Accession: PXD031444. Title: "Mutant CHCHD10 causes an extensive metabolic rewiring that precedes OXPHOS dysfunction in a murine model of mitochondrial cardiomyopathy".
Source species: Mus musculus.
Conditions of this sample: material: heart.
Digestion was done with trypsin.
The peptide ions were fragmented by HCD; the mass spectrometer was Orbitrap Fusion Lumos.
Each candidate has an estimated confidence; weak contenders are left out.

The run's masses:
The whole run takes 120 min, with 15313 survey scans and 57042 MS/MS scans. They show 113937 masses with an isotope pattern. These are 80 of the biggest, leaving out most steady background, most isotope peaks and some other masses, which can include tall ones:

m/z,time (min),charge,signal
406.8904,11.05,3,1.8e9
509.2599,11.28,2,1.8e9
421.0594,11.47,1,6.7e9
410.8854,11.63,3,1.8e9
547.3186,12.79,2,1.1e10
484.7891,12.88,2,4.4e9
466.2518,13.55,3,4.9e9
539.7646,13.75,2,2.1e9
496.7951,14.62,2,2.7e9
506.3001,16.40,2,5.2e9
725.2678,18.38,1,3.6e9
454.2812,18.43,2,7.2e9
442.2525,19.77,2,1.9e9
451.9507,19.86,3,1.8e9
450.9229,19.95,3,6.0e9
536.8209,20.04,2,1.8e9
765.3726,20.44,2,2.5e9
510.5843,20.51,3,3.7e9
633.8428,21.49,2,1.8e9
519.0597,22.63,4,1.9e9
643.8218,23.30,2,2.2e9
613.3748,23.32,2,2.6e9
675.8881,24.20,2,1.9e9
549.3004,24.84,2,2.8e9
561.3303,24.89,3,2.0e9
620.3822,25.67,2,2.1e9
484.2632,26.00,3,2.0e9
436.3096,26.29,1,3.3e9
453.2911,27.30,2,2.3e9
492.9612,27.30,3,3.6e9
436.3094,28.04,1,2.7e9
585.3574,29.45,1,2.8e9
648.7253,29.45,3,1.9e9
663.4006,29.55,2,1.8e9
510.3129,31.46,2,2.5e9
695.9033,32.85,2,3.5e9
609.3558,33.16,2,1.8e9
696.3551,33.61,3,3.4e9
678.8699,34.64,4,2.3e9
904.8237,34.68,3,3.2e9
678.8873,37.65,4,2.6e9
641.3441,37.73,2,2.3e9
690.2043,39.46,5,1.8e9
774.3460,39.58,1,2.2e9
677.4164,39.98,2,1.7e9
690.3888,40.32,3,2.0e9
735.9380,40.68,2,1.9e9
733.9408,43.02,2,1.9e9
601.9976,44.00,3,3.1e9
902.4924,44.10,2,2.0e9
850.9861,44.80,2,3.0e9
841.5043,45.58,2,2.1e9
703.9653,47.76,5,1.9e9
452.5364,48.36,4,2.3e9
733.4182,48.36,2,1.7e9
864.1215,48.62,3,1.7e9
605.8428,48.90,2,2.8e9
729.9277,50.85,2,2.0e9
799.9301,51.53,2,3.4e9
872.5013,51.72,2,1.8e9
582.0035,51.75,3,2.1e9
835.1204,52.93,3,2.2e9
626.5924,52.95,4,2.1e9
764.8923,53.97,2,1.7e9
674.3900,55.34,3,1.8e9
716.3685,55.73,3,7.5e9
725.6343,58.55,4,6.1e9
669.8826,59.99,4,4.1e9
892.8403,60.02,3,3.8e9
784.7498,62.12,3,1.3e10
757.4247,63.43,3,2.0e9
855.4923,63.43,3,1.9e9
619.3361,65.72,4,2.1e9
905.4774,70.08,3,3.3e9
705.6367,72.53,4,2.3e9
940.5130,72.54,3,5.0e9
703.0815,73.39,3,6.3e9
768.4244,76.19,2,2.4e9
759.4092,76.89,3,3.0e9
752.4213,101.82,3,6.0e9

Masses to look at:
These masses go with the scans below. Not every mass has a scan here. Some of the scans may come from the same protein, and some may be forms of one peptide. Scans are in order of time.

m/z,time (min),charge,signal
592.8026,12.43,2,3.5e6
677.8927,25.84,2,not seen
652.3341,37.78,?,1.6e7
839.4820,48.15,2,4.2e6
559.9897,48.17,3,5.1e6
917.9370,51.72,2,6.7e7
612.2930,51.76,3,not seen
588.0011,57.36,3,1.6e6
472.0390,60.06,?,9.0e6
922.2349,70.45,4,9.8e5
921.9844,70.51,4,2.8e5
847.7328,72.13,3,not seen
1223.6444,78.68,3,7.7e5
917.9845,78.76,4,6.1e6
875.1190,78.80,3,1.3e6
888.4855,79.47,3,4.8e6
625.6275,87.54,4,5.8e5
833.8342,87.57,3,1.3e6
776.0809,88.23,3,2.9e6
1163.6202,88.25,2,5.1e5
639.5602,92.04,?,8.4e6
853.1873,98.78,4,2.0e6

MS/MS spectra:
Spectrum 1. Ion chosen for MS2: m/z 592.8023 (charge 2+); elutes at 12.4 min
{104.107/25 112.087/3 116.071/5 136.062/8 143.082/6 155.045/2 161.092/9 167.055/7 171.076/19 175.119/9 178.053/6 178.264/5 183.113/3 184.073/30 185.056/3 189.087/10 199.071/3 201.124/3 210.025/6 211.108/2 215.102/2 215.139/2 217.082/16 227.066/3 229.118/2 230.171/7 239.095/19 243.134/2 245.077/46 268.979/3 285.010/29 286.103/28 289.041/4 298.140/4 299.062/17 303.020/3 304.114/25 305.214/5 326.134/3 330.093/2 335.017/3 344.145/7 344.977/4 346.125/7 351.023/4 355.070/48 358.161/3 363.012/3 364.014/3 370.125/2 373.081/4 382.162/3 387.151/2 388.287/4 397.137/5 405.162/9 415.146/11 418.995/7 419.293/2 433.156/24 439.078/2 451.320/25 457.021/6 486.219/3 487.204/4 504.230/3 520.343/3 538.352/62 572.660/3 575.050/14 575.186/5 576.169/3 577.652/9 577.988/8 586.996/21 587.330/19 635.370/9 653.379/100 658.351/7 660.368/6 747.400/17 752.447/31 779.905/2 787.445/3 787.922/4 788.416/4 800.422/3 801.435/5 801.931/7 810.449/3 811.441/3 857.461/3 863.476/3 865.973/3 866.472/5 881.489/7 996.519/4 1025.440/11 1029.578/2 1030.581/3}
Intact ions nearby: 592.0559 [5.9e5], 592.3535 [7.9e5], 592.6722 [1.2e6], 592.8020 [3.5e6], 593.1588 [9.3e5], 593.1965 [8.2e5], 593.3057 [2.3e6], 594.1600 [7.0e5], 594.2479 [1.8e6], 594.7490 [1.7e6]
Peptide: STDEVDSK[+304.2071]
Estimated confidence: near certain, 99%
Competing matches: none in contention
Source protein: Spectrin beta chain, non-erythrocytic 1 (Sptbn1, Q62261)
Peak annotations: 161.092 = a2, 171.076 = b2-18, 189.087 = b2, 286.103 = b3-18, 304.114 = b3, 305.214 = intact tag, 326.134 = int. DEV-18, 344.145 = int. DEV, 346.125 = int. TDE, 405.162 = a4, 415.146 = b4-18, 433.156 = b4, 451.320 = y1, 520.343 = y2-18, 538.352 = y2, 635.370 = y3-18, 653.379 = y3, 752.447 = y4, 863.476 = y5-18, 881.489 = y5, 996.519 = y6

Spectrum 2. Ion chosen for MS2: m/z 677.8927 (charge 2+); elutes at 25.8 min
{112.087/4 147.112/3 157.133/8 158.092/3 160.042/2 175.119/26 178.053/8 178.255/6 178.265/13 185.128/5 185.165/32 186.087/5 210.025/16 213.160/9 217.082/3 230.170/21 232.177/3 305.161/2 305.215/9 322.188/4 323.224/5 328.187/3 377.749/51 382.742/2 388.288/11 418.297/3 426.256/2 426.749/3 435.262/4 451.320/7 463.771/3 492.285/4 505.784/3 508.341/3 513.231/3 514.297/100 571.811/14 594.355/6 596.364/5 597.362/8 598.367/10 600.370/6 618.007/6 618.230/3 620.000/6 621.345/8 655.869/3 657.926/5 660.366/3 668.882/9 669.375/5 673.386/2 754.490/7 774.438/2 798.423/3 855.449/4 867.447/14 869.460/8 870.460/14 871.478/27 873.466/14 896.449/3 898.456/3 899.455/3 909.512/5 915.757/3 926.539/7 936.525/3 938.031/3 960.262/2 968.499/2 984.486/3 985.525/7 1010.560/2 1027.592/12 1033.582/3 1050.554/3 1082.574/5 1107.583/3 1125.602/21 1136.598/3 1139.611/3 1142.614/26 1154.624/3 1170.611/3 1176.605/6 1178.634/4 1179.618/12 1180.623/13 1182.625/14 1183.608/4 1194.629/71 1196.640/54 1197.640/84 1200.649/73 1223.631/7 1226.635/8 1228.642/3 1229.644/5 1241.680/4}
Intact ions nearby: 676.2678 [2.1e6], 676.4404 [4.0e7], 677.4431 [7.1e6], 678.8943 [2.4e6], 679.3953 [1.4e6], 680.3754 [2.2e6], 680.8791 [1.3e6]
Peptide: LVDTGDK[+304.2071]FR
Estimated confidence: very likely, 90%
Competing matches: none in contention
Source protein: Spectrin beta chain, non-erythrocytic 1 (Sptbn1, Q62261)
Peak annotations: 112.087 = immonium R-17, 158.092 = y1-17, 175.119 = y1, 185.165 = a2, 213.160 = b2, 305.161 = y2-17, 305.215 = intact tag, 322.188 = y2, 328.187 = b3, 426.256 = y4-18(2+), 426.749 = y4-17(2+), 435.262 = y4(2+), 463.771 = y5(2+), 505.784 = y6-17(2+), 514.297 = y6(2+), 571.811 = y7(2+), 621.345 = y8(2+), 668.882 = precursor-18(2+), 669.375 = precursor-17(2+), 754.490 = y3, 909.512 = y5-17, 926.539 = y5, 1010.560 = y6-17, 1027.592 = y6, 1033.582 = b7, 1142.614 = y7, 1241.680 = y8

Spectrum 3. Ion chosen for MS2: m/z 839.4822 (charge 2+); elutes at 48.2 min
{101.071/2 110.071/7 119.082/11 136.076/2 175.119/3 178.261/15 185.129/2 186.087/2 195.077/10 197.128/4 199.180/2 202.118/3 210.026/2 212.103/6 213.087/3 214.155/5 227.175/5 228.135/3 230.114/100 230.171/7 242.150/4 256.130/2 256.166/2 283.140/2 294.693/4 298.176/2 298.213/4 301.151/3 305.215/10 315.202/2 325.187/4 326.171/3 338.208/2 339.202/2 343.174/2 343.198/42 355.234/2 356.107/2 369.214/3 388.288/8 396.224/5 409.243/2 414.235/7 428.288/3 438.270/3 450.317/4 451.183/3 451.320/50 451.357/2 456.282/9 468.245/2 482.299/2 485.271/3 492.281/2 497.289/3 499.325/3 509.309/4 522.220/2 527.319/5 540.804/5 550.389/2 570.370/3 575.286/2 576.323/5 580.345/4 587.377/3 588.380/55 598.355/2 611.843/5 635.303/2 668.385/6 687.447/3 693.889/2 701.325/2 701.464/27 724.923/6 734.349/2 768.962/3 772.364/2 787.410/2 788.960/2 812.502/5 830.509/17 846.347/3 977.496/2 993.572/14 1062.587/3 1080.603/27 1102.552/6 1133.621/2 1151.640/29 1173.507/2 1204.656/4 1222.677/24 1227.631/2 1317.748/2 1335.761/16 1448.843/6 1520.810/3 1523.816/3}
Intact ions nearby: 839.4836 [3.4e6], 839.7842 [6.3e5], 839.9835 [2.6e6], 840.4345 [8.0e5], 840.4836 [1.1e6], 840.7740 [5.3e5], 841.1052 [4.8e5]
Peptide: TQILAASYELHK[+304.2071]
Estimated confidence: near certain, 99%
Competing matches: none in contention
Source protein: Spectrin beta chain, non-erythrocytic 1 (Sptbn1, Q62261)
Peak annotations: 101.071 = immonium Q, 110.071 = immonium H, 136.076 = immonium Y, 185.129 = int. LA, 199.180 = int. IL-28, 202.118 = a2, 212.103 = b2-18, 213.087 = b2-17, 214.155 = int. QI-28, 227.175 = int. IL, 230.114 = b2, 242.150 = int. QI, 256.166 = int. LAA, 298.213 = int. ILA, 305.215 = intact tag, 315.202 = a3, 325.187 = b3-18, 326.171 = b3-17, 343.198 = b3, 355.234 = int. QIL, 428.288 = a4, 438.270 = b4-18, 451.183 = int. ASYE, 451.320 = y1, 456.282 = b4, 499.325 = a5, 509.309 = b5-18, 527.319 = b5, 540.804 = y6(2+), 570.370 = y2-18, 576.323 = y7(2+), 580.345 = b6-18, 588.380 = y2, 598.355 = b6, 611.843 = y8(2+), 668.385 = y9(2+), 701.464 = y3, 724.923 = y10(2+), 788.960 = y11(2+), 812.502 = y4-18, 830.509 = y4, 977.496 = b9, 993.572 = y5, 1062.587 = y6-18, 1080.603 = y6, 1133.621 = y7-18, 1151.640 = y7, 1204.656 = y8-18, 1222.677 = y8, 1227.631 = b11, 1317.748 = y9-18, 1335.761 = y9, 1448.843 = y10

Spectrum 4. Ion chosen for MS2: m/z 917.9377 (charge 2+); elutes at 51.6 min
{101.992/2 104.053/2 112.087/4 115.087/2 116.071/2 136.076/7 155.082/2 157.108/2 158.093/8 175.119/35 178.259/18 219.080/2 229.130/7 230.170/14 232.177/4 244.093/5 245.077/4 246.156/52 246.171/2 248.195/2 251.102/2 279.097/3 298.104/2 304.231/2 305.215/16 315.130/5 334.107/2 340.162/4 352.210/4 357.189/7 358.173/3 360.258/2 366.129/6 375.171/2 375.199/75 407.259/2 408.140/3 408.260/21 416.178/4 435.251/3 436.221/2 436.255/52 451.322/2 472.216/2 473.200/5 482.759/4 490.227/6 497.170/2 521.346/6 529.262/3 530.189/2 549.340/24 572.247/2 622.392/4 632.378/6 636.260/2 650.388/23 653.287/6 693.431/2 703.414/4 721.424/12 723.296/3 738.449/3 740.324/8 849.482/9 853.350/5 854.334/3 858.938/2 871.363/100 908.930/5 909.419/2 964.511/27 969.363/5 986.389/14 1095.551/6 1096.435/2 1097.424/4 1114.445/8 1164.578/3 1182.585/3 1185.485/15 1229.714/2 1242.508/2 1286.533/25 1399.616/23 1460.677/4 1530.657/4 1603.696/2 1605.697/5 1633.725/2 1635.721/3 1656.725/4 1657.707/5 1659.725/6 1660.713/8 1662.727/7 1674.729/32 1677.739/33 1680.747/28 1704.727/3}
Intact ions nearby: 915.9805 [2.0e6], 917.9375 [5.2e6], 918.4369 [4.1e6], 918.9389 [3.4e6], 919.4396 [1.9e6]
Peptide: [+304.2071]-MLTAQDMSYDEAR
Estimated confidence: near certain, 99%
Competing matches: none in contention
Source protein: Spectrin beta chain, non-erythrocytic 1 (Sptbn1, Q62261)
Peak annotations: 104.053 = immonium M, 112.087 = immonium R-17, 136.076 = immonium Y, 157.108 = y1-18, 158.093 = y1-17, 175.119 = y1, 219.080 = int. MS, 229.130 = y2-17, 244.093 = int. QD, 245.077 = int. DE, 246.156 = y2, 251.102 = int. SY, 279.097 = int. YD, 305.215 = intact tag, 315.130 = int. AQD, 334.107 = int. DMS, 357.189 = y3-18, 358.173 = y3-17, 366.129 = int. SYD, 375.199 = y3, 408.140 = int. YDE, 408.260 = a1, 416.178 = int. TAQD, 436.255 = b1, 472.216 = y4-18, 473.200 = y4-17, 490.227 = y4, 497.170 = int. DMSY, 521.346 = a2, 549.340 = b2, 622.392 = a3, 632.378 = b3-18, 636.260 = y5-17, 650.388 = b3, 653.287 = y5, 693.431 = a4, 703.414 = b4-18, 721.424 = b4, 723.296 = y6-17, 740.324 = y6, 849.482 = b5, 853.350 = y7-18, 854.334 = y7-17, 871.363 = y7, 908.930 = precursor-18(2+), 909.419 = precursor-17(2+), 964.511 = b6, 969.363 = y8-17, 986.389 = y8, 1095.551 = b7, 1096.435 = y9-18, 1097.424 = y9-17, 1114.445 = y9, 1164.578 = b8-18, 1182.585 = b8, 1185.485 = y10, 1286.533 = y11, 1399.616 = y12, 1460.677 = b10

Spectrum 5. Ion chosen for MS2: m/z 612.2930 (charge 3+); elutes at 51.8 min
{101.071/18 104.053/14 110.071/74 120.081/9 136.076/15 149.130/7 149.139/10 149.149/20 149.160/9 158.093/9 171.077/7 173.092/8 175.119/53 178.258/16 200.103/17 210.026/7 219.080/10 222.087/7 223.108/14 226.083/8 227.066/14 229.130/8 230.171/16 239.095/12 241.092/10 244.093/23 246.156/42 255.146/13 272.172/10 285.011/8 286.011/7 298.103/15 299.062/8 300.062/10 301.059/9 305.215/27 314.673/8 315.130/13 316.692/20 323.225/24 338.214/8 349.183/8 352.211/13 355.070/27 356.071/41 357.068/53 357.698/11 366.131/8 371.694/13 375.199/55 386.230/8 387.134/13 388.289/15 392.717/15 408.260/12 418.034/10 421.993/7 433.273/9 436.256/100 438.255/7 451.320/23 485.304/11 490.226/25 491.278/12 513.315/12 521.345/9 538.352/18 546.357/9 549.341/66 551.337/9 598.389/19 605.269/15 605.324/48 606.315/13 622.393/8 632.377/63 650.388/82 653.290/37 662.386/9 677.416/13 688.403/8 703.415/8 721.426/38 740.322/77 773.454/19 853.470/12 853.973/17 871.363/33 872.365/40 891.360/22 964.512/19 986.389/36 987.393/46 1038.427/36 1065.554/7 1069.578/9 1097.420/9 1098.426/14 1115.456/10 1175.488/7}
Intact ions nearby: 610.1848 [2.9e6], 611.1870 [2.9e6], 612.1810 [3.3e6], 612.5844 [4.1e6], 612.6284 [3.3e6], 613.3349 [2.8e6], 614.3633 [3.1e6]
Same neutral mass as scan 4, at another charge and at about the same time. Shared peaks include scan 4's y1, y2, y3, y4, y5, y6, y7 and y8.
Peptide: [+304.2071]-MLTAQDMSYDEAR
Estimated confidence: near certain, 99%
Competing matches: none in contention
Source protein: Spectrin beta chain, non-erythrocytic 1 (Sptbn1, Q62261)
Peak annotations: 101.071 = immonium Q, 104.053 = immonium M, 136.076 = immonium Y, 158.093 = y1-17, 173.092 = int. TA, 175.119 = y1, 200.103 = int. AQ, 219.080 = int. MS, 229.130 = y2-17, 244.093 = int. QD, 246.156 = y2, 305.215 = intact tag, 315.130 = int. AQD, 366.131 = int. SYD, 375.199 = y3, 408.260 = a1, 436.256 = b1, 490.226 = y4, 521.345 = a2, 549.341 = b2, 622.393 = a3, 632.377 = b3-18, 650.388 = b3, 653.290 = y5, 703.415 = b4-18, 721.426 = b4, 740.322 = y6, 871.363 = y7, 964.512 = b6, 986.389 = y8, 1097.420 = y9-17

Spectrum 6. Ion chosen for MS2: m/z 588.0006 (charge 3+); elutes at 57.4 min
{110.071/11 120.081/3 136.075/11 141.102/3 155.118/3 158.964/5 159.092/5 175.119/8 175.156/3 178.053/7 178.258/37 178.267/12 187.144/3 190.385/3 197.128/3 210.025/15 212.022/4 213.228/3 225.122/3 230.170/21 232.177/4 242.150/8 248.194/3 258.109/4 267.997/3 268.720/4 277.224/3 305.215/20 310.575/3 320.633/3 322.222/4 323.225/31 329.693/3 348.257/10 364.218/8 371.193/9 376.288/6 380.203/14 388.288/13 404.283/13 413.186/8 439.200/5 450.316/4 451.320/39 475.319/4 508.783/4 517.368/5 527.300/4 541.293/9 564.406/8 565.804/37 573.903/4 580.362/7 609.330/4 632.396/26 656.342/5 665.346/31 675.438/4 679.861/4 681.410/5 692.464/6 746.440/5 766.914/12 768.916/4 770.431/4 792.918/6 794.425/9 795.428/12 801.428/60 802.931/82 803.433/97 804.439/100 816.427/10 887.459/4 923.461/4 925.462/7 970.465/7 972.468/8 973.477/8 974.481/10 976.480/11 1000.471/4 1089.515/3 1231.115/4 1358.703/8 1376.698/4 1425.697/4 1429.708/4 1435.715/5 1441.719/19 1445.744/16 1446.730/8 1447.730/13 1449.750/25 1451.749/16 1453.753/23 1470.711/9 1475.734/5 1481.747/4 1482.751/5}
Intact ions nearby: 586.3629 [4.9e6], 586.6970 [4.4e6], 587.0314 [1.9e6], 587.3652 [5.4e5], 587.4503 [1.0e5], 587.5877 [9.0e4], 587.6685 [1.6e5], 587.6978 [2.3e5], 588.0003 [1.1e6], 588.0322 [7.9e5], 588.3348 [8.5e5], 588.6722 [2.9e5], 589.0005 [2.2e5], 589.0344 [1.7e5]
Peptide: [+304.2071]-VLDNAIETEK[+304.2071] with a sodium ion in place of a proton (+21.982 Da); the site is not settled
Estimated confidence: toss-up, 40%
Competing matches: none in contention
Source protein: Spectrin beta chain, non-erythrocytic 1 (Sptbn1, Q62261), if the peptide is right
Peak annotations: 305.215 = intact tag, 376.288 = a1, 404.283 = b1, 451.320 = y1, 508.783 = y6(2+), 517.368 = b2, 565.804 = y7(2+), 580.362 = y2, 632.396 = b3, 679.861 = y9(2+), 681.410 = y3, 746.440 = b4, 1358.703 = y9

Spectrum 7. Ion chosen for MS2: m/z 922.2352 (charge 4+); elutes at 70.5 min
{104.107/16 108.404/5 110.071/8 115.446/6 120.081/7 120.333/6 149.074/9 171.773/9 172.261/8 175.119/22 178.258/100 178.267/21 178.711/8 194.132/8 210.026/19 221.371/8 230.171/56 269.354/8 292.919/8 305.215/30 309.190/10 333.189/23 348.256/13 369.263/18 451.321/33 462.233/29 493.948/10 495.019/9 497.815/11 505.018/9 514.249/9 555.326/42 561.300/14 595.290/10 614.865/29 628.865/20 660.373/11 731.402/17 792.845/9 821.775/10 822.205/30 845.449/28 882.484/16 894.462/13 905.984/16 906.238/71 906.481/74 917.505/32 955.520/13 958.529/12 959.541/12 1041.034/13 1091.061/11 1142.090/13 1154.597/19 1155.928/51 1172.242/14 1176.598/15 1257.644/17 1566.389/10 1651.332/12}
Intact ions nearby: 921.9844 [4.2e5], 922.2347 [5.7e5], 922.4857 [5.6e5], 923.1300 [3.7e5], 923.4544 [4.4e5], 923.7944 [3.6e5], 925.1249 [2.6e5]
Peptide: [+304.2071]-K[+304.2071]QEDFM[+15.9949]TTMDANEEK[+304.2071]INAVVETGR isolated at M+1
Estimated confidence: likely, 80%
Competing matches: [+304.2071]-K[+304.2071]QEDFMTTM[+15.9949]DANEEK[+304.2071]INAVVETGR isolated at M+1, long shot, 20%
The site of the modification is ambiguous.
Source protein: Spectrin beta chain, non-erythrocytic 1 (Sptbn1, Q62261)
Peak annotations for the first candidate: 120.081 = immonium F, 175.119 = y1, 305.215 = intact tag, 333.189 = y3, 369.263 = b1(2+), 462.233 = y4, 497.815 = b3(2+), 555.326 = b4(2+), 561.300 = y5, 628.865 = b5(2+), 660.373 = y6, 731.402 = y7, 845.449 = y8, 905.984 = precursor-64(4+), 906.238 = precursor-64(4+)+i, 906.481 = precursor-64(4+)+2i, 917.505 = y14(2+), 958.529 = y9, 959.541 = y9+i, 1091.061 = y17(2+)

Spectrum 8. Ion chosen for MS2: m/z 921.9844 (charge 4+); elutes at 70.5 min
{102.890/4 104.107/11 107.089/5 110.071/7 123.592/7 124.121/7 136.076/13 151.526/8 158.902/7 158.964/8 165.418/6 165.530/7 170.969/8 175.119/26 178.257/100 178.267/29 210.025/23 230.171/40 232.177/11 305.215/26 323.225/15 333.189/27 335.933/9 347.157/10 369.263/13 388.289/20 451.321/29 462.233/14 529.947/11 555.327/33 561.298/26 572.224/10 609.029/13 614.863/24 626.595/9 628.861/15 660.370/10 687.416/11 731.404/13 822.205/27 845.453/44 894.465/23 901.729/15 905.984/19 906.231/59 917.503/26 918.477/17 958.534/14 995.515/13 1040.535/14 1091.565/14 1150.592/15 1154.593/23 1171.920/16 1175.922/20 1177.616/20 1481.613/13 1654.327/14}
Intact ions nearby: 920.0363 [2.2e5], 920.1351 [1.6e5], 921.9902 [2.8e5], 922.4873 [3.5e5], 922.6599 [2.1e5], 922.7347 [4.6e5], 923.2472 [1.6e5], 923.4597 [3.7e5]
Peptide: [+304.2071]-K[+304.2071]QEDFM[+15.9949]TTMDANEEK[+304.2071]INAVVETGR
Estimated confidence: likely, 80%
Competing matches: [+304.2071]-K[+304.2071]QEDFMTTM[+15.9949]DANEEK[+304.2071]INAVVETGR, long shot, 20%
The site of the modification is ambiguous.
Source protein: Spectrin beta chain, non-erythrocytic 1 (Sptbn1, Q62261)
Peak annotations for the first candidate: 175.119 = y1, 305.215 = intact tag, 333.189 = y3, 369.263 = b1(2+), 462.233 = y4, 555.327 = b4(2+), 561.298 = y5, 628.861 = b5(2+), 660.370 = y6, 731.404 = y7, 845.453 = y8, 905.984 = precursor-64(4+), 906.231 = precursor-64(4+)+i, 917.503 = y14(2+), 958.534 = y9, 1040.535 = y16(2+)

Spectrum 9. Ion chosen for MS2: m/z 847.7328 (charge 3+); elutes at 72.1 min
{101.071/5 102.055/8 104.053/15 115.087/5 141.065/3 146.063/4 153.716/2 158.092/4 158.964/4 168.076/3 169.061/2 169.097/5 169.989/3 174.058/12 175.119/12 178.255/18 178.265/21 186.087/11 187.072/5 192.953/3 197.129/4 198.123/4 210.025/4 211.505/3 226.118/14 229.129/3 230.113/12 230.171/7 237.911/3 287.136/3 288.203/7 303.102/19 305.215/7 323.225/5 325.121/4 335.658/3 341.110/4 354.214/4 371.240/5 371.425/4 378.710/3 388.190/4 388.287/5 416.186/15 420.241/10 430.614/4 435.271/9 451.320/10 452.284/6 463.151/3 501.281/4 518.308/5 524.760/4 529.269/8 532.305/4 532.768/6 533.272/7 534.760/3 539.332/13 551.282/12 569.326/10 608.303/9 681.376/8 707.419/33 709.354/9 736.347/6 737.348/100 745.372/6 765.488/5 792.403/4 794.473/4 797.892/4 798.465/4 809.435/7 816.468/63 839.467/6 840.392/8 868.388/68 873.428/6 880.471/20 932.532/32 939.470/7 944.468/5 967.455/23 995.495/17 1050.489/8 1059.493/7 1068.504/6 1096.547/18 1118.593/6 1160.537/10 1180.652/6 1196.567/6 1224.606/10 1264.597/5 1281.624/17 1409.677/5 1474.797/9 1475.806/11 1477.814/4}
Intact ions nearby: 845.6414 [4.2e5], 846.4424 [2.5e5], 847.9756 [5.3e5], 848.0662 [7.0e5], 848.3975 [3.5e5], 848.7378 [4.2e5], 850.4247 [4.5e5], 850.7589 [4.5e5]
Peptide: [+304.2071]-DMGEMVTQGQTDAQYM[+15.9949]FLR
Estimated confidence: near certain, 99%
Competing matches: none in contention
Source protein: Spectrin beta chain, non-erythrocytic 1 (Sptbn1, Q62261)
Peak annotations: 101.071 = immonium Q, 102.055 = immonium E, 104.053 = immonium M, 158.092 = y1-17, 175.119 = y1, 287.136 = int. TQG, 288.203 = y2, 305.215 = intact tag, 420.241 = b1, 435.271 = y3, 518.308 = y4-64, 533.272 = b2-18, 551.282 = b2, 608.303 = b3, 681.376 = y5-64, 709.354 = a4, 737.348 = b4, 745.372 = y5, 809.435 = y6-64, 840.392 = a5, 868.388 = b5, 873.428 = y6, 880.471 = y7-64, 944.468 = y7, 967.455 = b6, 995.495 = y8-64, 1050.489 = b7-18, 1059.493 = y8, 1068.504 = b7, 1096.547 = y9-64, 1160.537 = y9, 1196.567 = b8, 1224.606 = y10-64, 1281.624 = y11-64, 1409.677 = y12-64

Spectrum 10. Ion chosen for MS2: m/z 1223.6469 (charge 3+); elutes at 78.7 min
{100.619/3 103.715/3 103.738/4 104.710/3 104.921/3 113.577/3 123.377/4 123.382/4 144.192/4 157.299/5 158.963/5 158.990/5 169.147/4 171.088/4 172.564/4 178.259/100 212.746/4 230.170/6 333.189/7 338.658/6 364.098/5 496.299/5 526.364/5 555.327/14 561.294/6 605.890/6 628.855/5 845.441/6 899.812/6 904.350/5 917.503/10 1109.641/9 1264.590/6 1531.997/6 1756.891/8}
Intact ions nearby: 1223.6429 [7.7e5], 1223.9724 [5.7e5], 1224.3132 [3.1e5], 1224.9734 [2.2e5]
Peptide: [+304.2071]-K[+304.2071]QEDFMTTMDANEEK[+304.2071]INAVVETGR
Estimated confidence: very likely, 90%
Competing matches: none in contention
Source protein: Spectrin beta chain, non-erythrocytic 1 (Sptbn1, Q62261)
Peak annotations: 333.189 = y3, 555.327 = b4(2+), 561.294 = y5, 628.855 = b5(2+), 845.441 = y8, 917.503 = y14(2+), 1109.641 = b4

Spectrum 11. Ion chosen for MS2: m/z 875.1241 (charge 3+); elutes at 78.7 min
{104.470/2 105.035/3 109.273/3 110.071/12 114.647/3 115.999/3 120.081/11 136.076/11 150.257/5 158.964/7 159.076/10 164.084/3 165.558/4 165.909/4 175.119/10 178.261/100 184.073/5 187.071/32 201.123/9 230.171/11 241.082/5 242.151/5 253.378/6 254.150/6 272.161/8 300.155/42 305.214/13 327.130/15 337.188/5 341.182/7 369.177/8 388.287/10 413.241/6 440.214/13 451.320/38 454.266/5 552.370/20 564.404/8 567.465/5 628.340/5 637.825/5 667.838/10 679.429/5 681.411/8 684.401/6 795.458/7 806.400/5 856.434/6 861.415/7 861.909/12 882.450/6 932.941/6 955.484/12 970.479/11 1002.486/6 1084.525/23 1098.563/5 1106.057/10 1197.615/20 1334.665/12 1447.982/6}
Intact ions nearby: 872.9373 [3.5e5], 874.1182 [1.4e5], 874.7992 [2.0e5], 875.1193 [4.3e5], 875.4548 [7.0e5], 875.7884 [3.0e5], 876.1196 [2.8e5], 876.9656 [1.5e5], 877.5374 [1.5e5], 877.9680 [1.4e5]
Peptide: DALLSALSIQNYHLEC[+57.0215]NETK[+304.2071]
Estimated confidence: very likely, 90%
Competing matches: none in contention
Source protein: Spectrin beta chain, non-erythrocytic 1 (Sptbn1, Q62261)
Peak annotations: 110.071 = immonium H, 136.076 = immonium Y, 159.076 = a2, 187.071 = b2, 201.123 = int. LS, 242.151 = int. IQ, 272.161 = a3, 300.155 = b3, 305.214 = intact tag, 413.241 = b4, 451.320 = y1, 552.370 = y2, 667.838 = y8(2+), 681.411 = y3, 684.401 = b7, 795.458 = y4, 806.400 = y10(2+), 861.415 = y11-18(2+), 861.909 = y11-17(2+), 955.484 = y5, 970.479 = y13(2+), 1084.525 = y6, 1106.057 = y16(2+), 1197.615 = y7, 1334.665 = y8

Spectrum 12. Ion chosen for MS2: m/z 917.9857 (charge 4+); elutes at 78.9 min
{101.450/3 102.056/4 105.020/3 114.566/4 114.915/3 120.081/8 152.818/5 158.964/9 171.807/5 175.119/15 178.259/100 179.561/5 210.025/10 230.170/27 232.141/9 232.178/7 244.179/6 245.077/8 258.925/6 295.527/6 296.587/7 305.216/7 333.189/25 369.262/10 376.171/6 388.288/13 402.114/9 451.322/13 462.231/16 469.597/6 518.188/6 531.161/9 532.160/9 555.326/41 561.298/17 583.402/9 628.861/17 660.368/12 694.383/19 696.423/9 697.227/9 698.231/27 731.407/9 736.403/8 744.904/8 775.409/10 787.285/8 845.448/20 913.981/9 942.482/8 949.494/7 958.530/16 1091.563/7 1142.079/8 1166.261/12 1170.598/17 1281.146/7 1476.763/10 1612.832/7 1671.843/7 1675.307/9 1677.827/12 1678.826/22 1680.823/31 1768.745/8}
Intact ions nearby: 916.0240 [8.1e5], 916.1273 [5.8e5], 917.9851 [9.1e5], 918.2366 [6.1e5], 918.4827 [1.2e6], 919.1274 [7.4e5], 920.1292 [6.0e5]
Same neutral mass as scan 10, in a different charge state and at about the same time. Shared peaks include that scan's b4(2+), b5(2+), y3, y5 and y8.
Peptide: [+304.2071]-K[+304.2071]QEDFMTTMDANEEK[+304.2071]INAVVETGR
Estimated confidence: near certain, 99%
Competing matches: none in contention
Source protein: Spectrin beta chain, non-erythrocytic 1 (Sptbn1, Q62261)
Peak annotations: 102.056 = immonium E, 120.081 = immonium F, 175.119 = y1, 232.141 = y2, 305.216 = intact tag, 333.189 = y3, 369.262 = b1(2+), 462.231 = y4, 555.326 = b4(2+), 561.298 = y5, 628.861 = b5(2+), 660.368 = y6, 694.383 = b6(2+), 731.407 = y7, 744.904 = b7(2+), 845.448 = y8, 958.530 = y9

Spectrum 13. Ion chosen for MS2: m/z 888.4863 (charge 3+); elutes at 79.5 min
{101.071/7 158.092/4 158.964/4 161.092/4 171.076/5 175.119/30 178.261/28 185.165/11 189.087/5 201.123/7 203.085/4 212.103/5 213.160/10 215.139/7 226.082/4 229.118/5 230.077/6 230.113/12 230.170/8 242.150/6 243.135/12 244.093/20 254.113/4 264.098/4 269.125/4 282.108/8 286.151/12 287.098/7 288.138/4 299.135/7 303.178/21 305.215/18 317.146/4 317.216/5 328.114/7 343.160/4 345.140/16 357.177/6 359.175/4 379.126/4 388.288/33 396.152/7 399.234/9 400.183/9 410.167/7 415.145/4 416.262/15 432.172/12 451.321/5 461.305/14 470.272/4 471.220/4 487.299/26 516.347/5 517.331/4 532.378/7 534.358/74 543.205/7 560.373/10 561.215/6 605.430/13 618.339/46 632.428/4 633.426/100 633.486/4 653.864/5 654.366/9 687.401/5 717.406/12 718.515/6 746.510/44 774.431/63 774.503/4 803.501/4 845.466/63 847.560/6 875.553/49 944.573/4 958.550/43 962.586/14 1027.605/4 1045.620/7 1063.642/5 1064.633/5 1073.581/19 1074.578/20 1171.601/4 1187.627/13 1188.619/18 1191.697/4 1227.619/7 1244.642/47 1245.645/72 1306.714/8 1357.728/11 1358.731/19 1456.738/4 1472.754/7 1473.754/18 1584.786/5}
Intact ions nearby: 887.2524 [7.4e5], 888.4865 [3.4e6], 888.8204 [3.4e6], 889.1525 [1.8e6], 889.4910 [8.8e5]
Peptide: TK[+304.2071]VIESTQDLGNDLAGVMALQR
Estimated confidence: near certain, 99%
Competing matches: none in contention
Source protein: Spectrin beta chain, non-erythrocytic 1 (Sptbn1, Q62261)
Peak annotations: 101.071 = immonium Q, 158.092 = y1-17, 161.092 = int. ST-28, 171.076 = int. ST-18, 175.119 = y1, 185.165 = int. VI-28, 189.087 = int. ST, 201.123 = int. DL-28, 203.085 = int. MA, 212.103 = int. TQ-18, 213.160 = int. VI, 215.139 = int. IE-28, 229.118 = int. DL, 230.077 = int. ND, 230.113 = int. TQ, 242.150 = int. LQ, 243.135 = int. IE, 244.093 = int. QD, 286.151 = y2-17, 287.098 = int. GND, 288.138 = int. GVM, 299.135 = int. STQ-18, 303.178 = y2, 305.215 = intact tag, 317.146 = int. STQ, 317.216 = b3(2+), 343.160 = int. NDL, 345.140 = int. TQD, 357.177 = int. QDL, 359.175 = int. AGVM, 399.234 = y3-17, 400.183 = int. DLGN, 416.262 = y3, 432.172 = int. STQD, 470.272 = y4-17, 487.299 = y4, 516.347 = b2-18, 517.331 = b2-17, 532.378 = int. K[+304.2071]V, 534.358 = b2, 605.430 = a3, 618.339 = y5, 633.426 = b3, 653.864 = b9(2+), 717.406 = y6, 718.515 = a4, 746.510 = b4, 774.431 = y7, 774.503 = int. K[+304.2071]VIE, 845.466 = y8, 847.560 = a5, 875.553 = b5, 944.573 = b6-18, 958.550 = y9, 962.586 = b6, 1045.620 = b7-18, 1063.642 = b7, 1073.581 = y10, 1074.578 = y10+i, 1187.627 = y11, 1191.697 = b8, 1227.619 = y12-17, 1244.642 = y12, 1245.645 = y12+i, 1306.714 = b9, 1357.728 = y13, 1472.754 = y14

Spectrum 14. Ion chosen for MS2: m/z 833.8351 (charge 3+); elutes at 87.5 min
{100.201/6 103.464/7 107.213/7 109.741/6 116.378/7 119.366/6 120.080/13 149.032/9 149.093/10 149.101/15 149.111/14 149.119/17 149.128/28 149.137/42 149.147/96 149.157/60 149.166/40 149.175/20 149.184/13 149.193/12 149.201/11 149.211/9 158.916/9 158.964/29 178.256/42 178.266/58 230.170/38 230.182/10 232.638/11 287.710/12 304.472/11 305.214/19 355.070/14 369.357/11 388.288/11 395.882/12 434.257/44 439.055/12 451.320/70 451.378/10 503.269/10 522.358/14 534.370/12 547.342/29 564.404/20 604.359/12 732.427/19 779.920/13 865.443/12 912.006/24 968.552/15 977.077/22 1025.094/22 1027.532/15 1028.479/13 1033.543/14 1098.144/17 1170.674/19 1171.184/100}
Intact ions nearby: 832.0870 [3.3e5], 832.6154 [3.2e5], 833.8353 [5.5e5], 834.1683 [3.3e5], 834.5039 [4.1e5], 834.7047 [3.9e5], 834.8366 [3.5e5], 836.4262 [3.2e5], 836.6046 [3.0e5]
Peptide: [+304.2071]-EIGQSVDEVEK[+304.2071]LIK[+304.2071]
Estimated confidence: near certain, 99%
Competing matches: none in contention
Source protein: Spectrin beta chain, non-erythrocytic 1 (Sptbn1, Q62261)
Peak annotations: 305.214 = intact tag, 434.257 = b1, 451.320 = y1, 547.342 = b2, 564.404 = y2, 604.359 = b3, 732.427 = b4, 912.006 = b11(2+), 968.552 = b12(2+), 977.077 = y12(2+), 1025.094 = b13(2+), 1033.543 = b7

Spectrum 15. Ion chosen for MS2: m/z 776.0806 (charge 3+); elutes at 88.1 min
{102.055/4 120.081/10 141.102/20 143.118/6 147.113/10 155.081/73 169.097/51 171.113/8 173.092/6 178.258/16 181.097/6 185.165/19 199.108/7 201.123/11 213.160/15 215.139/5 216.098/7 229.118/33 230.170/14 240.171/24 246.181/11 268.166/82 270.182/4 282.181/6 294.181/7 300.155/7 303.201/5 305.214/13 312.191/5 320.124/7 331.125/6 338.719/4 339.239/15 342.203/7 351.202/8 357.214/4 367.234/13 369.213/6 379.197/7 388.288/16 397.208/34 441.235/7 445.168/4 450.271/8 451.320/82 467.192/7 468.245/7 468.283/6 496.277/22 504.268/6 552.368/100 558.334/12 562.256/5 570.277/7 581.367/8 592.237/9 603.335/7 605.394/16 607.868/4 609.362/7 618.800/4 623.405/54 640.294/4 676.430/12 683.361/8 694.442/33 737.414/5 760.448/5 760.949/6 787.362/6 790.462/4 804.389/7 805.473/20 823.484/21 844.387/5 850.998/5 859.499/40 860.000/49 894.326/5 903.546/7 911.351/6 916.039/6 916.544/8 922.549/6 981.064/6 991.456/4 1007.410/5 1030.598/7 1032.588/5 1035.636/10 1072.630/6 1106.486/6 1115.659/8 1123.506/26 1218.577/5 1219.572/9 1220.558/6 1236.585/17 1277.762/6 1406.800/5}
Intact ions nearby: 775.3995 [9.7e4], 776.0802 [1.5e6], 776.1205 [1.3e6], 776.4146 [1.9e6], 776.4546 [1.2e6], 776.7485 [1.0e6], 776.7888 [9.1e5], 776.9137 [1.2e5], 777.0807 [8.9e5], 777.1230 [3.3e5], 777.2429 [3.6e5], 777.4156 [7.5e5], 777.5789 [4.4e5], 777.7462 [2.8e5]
Peptide: LVSQDNFGFDLPAVEAATK[+304.2071]
Estimated confidence: near certain, 99%
Competing matches: none in contention
Source protein: Spectrin beta chain, non-erythrocytic 1 (Sptbn1, Q62261)
Peak annotations: 102.055 = immonium E, 120.081 = immonium F, 185.165 = a2, 213.160 = b2, 268.166 = int. PAV, 282.181 = b3-18, 300.155 = int. AVE, 303.201 = y3-18(2+), 305.214 = intact tag, 320.124 = int. GFD, 331.125 = int. SQD, 338.719 = y4-18(2+), 397.208 = int. DLPA, 445.168 = int. SQDN, 451.320 = y1, 467.192 = int. FGFD, 468.245 = int. PAVEA, 552.368 = y2, 605.394 = y3-18, 623.405 = y3, 640.294 = b6-17, 676.430 = y4-18, 694.442 = y4, 787.362 = b7-17, 804.389 = b7, 805.473 = y5-18, 823.484 = y5, 844.387 = b8-17, 922.549 = y6, 991.456 = b9-17, 1072.630 = y8-18, 1106.486 = b10-17, 1123.506 = b10, 1218.577 = b11-18, 1219.572 = b11-17, 1236.585 = b11

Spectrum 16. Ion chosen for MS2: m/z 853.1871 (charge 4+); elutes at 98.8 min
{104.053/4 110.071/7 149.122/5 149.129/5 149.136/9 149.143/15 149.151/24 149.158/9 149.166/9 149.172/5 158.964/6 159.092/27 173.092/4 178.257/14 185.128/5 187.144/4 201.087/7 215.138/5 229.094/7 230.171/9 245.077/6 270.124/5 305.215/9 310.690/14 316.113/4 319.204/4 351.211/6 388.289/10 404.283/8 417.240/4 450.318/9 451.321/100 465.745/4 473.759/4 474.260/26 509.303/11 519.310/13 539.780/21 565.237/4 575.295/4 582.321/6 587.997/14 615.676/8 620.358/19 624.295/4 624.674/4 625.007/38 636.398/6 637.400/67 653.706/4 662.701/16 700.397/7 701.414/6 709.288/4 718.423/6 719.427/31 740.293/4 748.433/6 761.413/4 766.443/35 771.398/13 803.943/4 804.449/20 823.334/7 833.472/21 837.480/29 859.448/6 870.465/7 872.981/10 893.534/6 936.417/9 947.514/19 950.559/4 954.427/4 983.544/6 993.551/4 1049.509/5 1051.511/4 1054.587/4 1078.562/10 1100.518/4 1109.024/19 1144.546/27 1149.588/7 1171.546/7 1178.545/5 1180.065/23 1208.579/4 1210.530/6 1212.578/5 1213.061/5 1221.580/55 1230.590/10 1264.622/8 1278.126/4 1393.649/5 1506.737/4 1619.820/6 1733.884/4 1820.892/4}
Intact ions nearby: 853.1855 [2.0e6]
Peptide: [+304.2071]-VDTVNNMADELINSGHSDAATIAEWK[+304.2071]
Estimated confidence: near certain, 99%
Competing matches: none in contention
Source protein: Spectrin beta chain, non-erythrocytic 1 (Sptbn1, Q62261)
Peak annotations: 104.053 = immonium M, 110.071 = immonium H, 159.092 = immonium W, 173.092 = int. AT, 185.128 = int. IA, 187.144 = int. TI-28, 201.087 = int. AE, 215.138 = int. TI, 229.094 = int. NN, 245.077 = int. DE, 305.215 = intact tag, 310.690 = y2-17(2+), 316.113 = int. ADE, 319.204 = y2(2+), 404.283 = b1, 451.321 = y1, 519.310 = b2, 620.358 = b3, 637.400 = y2, 701.414 = b4-18, 719.427 = b4, 748.433 = y3-18, 766.443 = y3, 833.472 = b5, 837.480 = y4, 947.514 = b6, 950.559 = y5, 1051.511 = b17(2+), 1078.562 = b7, 1100.518 = b18-17(2+), 1109.024 = b18(2+), 1144.546 = b19(2+), 1149.588 = b8, 1171.546 = b20-17(2+), 1180.065 = b20(2+), 1221.580 = b21-18(2+), 1230.590 = b21(2+), 1264.622 = b9, 1278.126 = b22-18(2+), 1393.649 = b10, 1506.737 = b11, 1619.820 = b12, 1733.884 = b13, 1820.892 = b14

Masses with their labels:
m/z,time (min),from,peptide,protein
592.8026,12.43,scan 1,STDEVDSK[+304.2071],Sptbn1
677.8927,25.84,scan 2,LVDTGDK[+304.2071]FR,Sptbn1
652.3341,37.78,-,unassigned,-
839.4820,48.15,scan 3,TQILAASYELHK[+304.2071],Sptbn1
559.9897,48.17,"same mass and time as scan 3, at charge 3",TQILAASYELHK[+304.2071],Sptbn1
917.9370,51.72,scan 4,[+304.2071]-MLTAQDMSYDEAR,Sptbn1
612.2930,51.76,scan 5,[+304.2071]-MLTAQDMSYDEAR,Sptbn1
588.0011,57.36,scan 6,[+304.2071]-VLDNAIETEK[+304.2071] + a sodium ion in place of a proton (+21.982 Da) (site open) (only a guess),"Sptbn1, if the peptide is right"
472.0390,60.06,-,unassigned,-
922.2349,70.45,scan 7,[+304.2071]-K[+304.2071]QEDFM[+15.9949]TTMDANEEK[+304.2071]INAVVETGR isolated at M+1 (site uncertain),Sptbn1
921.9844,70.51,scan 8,[+304.2071]-K[+304.2071]QEDFM[+15.9949]TTMDANEEK[+304.2071]INAVVETGR (site uncertain),Sptbn1
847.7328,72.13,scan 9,[+304.2071]-DMGEMVTQGQTDAQYM[+15.9949]FLR,Sptbn1
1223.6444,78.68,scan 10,[+304.2071]-K[+304.2071]QEDFMTTMDANEEK[+304.2071]INAVVETGR,Sptbn1
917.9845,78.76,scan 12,[+304.2071]-K[+304.2071]QEDFMTTMDANEEK[+304.2071]INAVVETGR,Sptbn1
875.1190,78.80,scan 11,DALLSALSIQNYHLEC[+57.0215]NETK[+304.2071],Sptbn1
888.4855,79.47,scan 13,TK[+304.2071]VIESTQDLGNDLAGVMALQR,Sptbn1
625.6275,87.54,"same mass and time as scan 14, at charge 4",[+304.2071]-EIGQSVDEVEK[+304.2071]LIK[+304.2071],Sptbn1
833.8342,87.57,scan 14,[+304.2071]-EIGQSVDEVEK[+304.2071]LIK[+304.2071],Sptbn1
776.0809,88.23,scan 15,LVSQDNFGFDLPAVEAATK[+304.2071],Sptbn1
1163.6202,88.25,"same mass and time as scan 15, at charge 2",LVSQDNFGFDLPAVEAATK[+304.2071],Sptbn1
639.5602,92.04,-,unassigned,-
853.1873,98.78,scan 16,[+304.2071]-VDTVNNMADELINSGHSDAATIAEWK[+304.2071],Sptbn1

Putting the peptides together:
- Scans 1, 2, 3, 4, 5, 7, 8, 9, 10, 11, 12, 13, 14, 15 and 16: 11 peptides of Spectrin beta chain, non-erythrocytic 1 (Sptbn1, Q62261). These scans cover residues 444-462, 949-968, 975-996, 1123-1141, 1210-1233, 1295-1307, 1452-1459, 1755-1780, 1798-1809, 1907-1915 and 2044-2057 of its 2363 residues. Scan 6 may belong here too.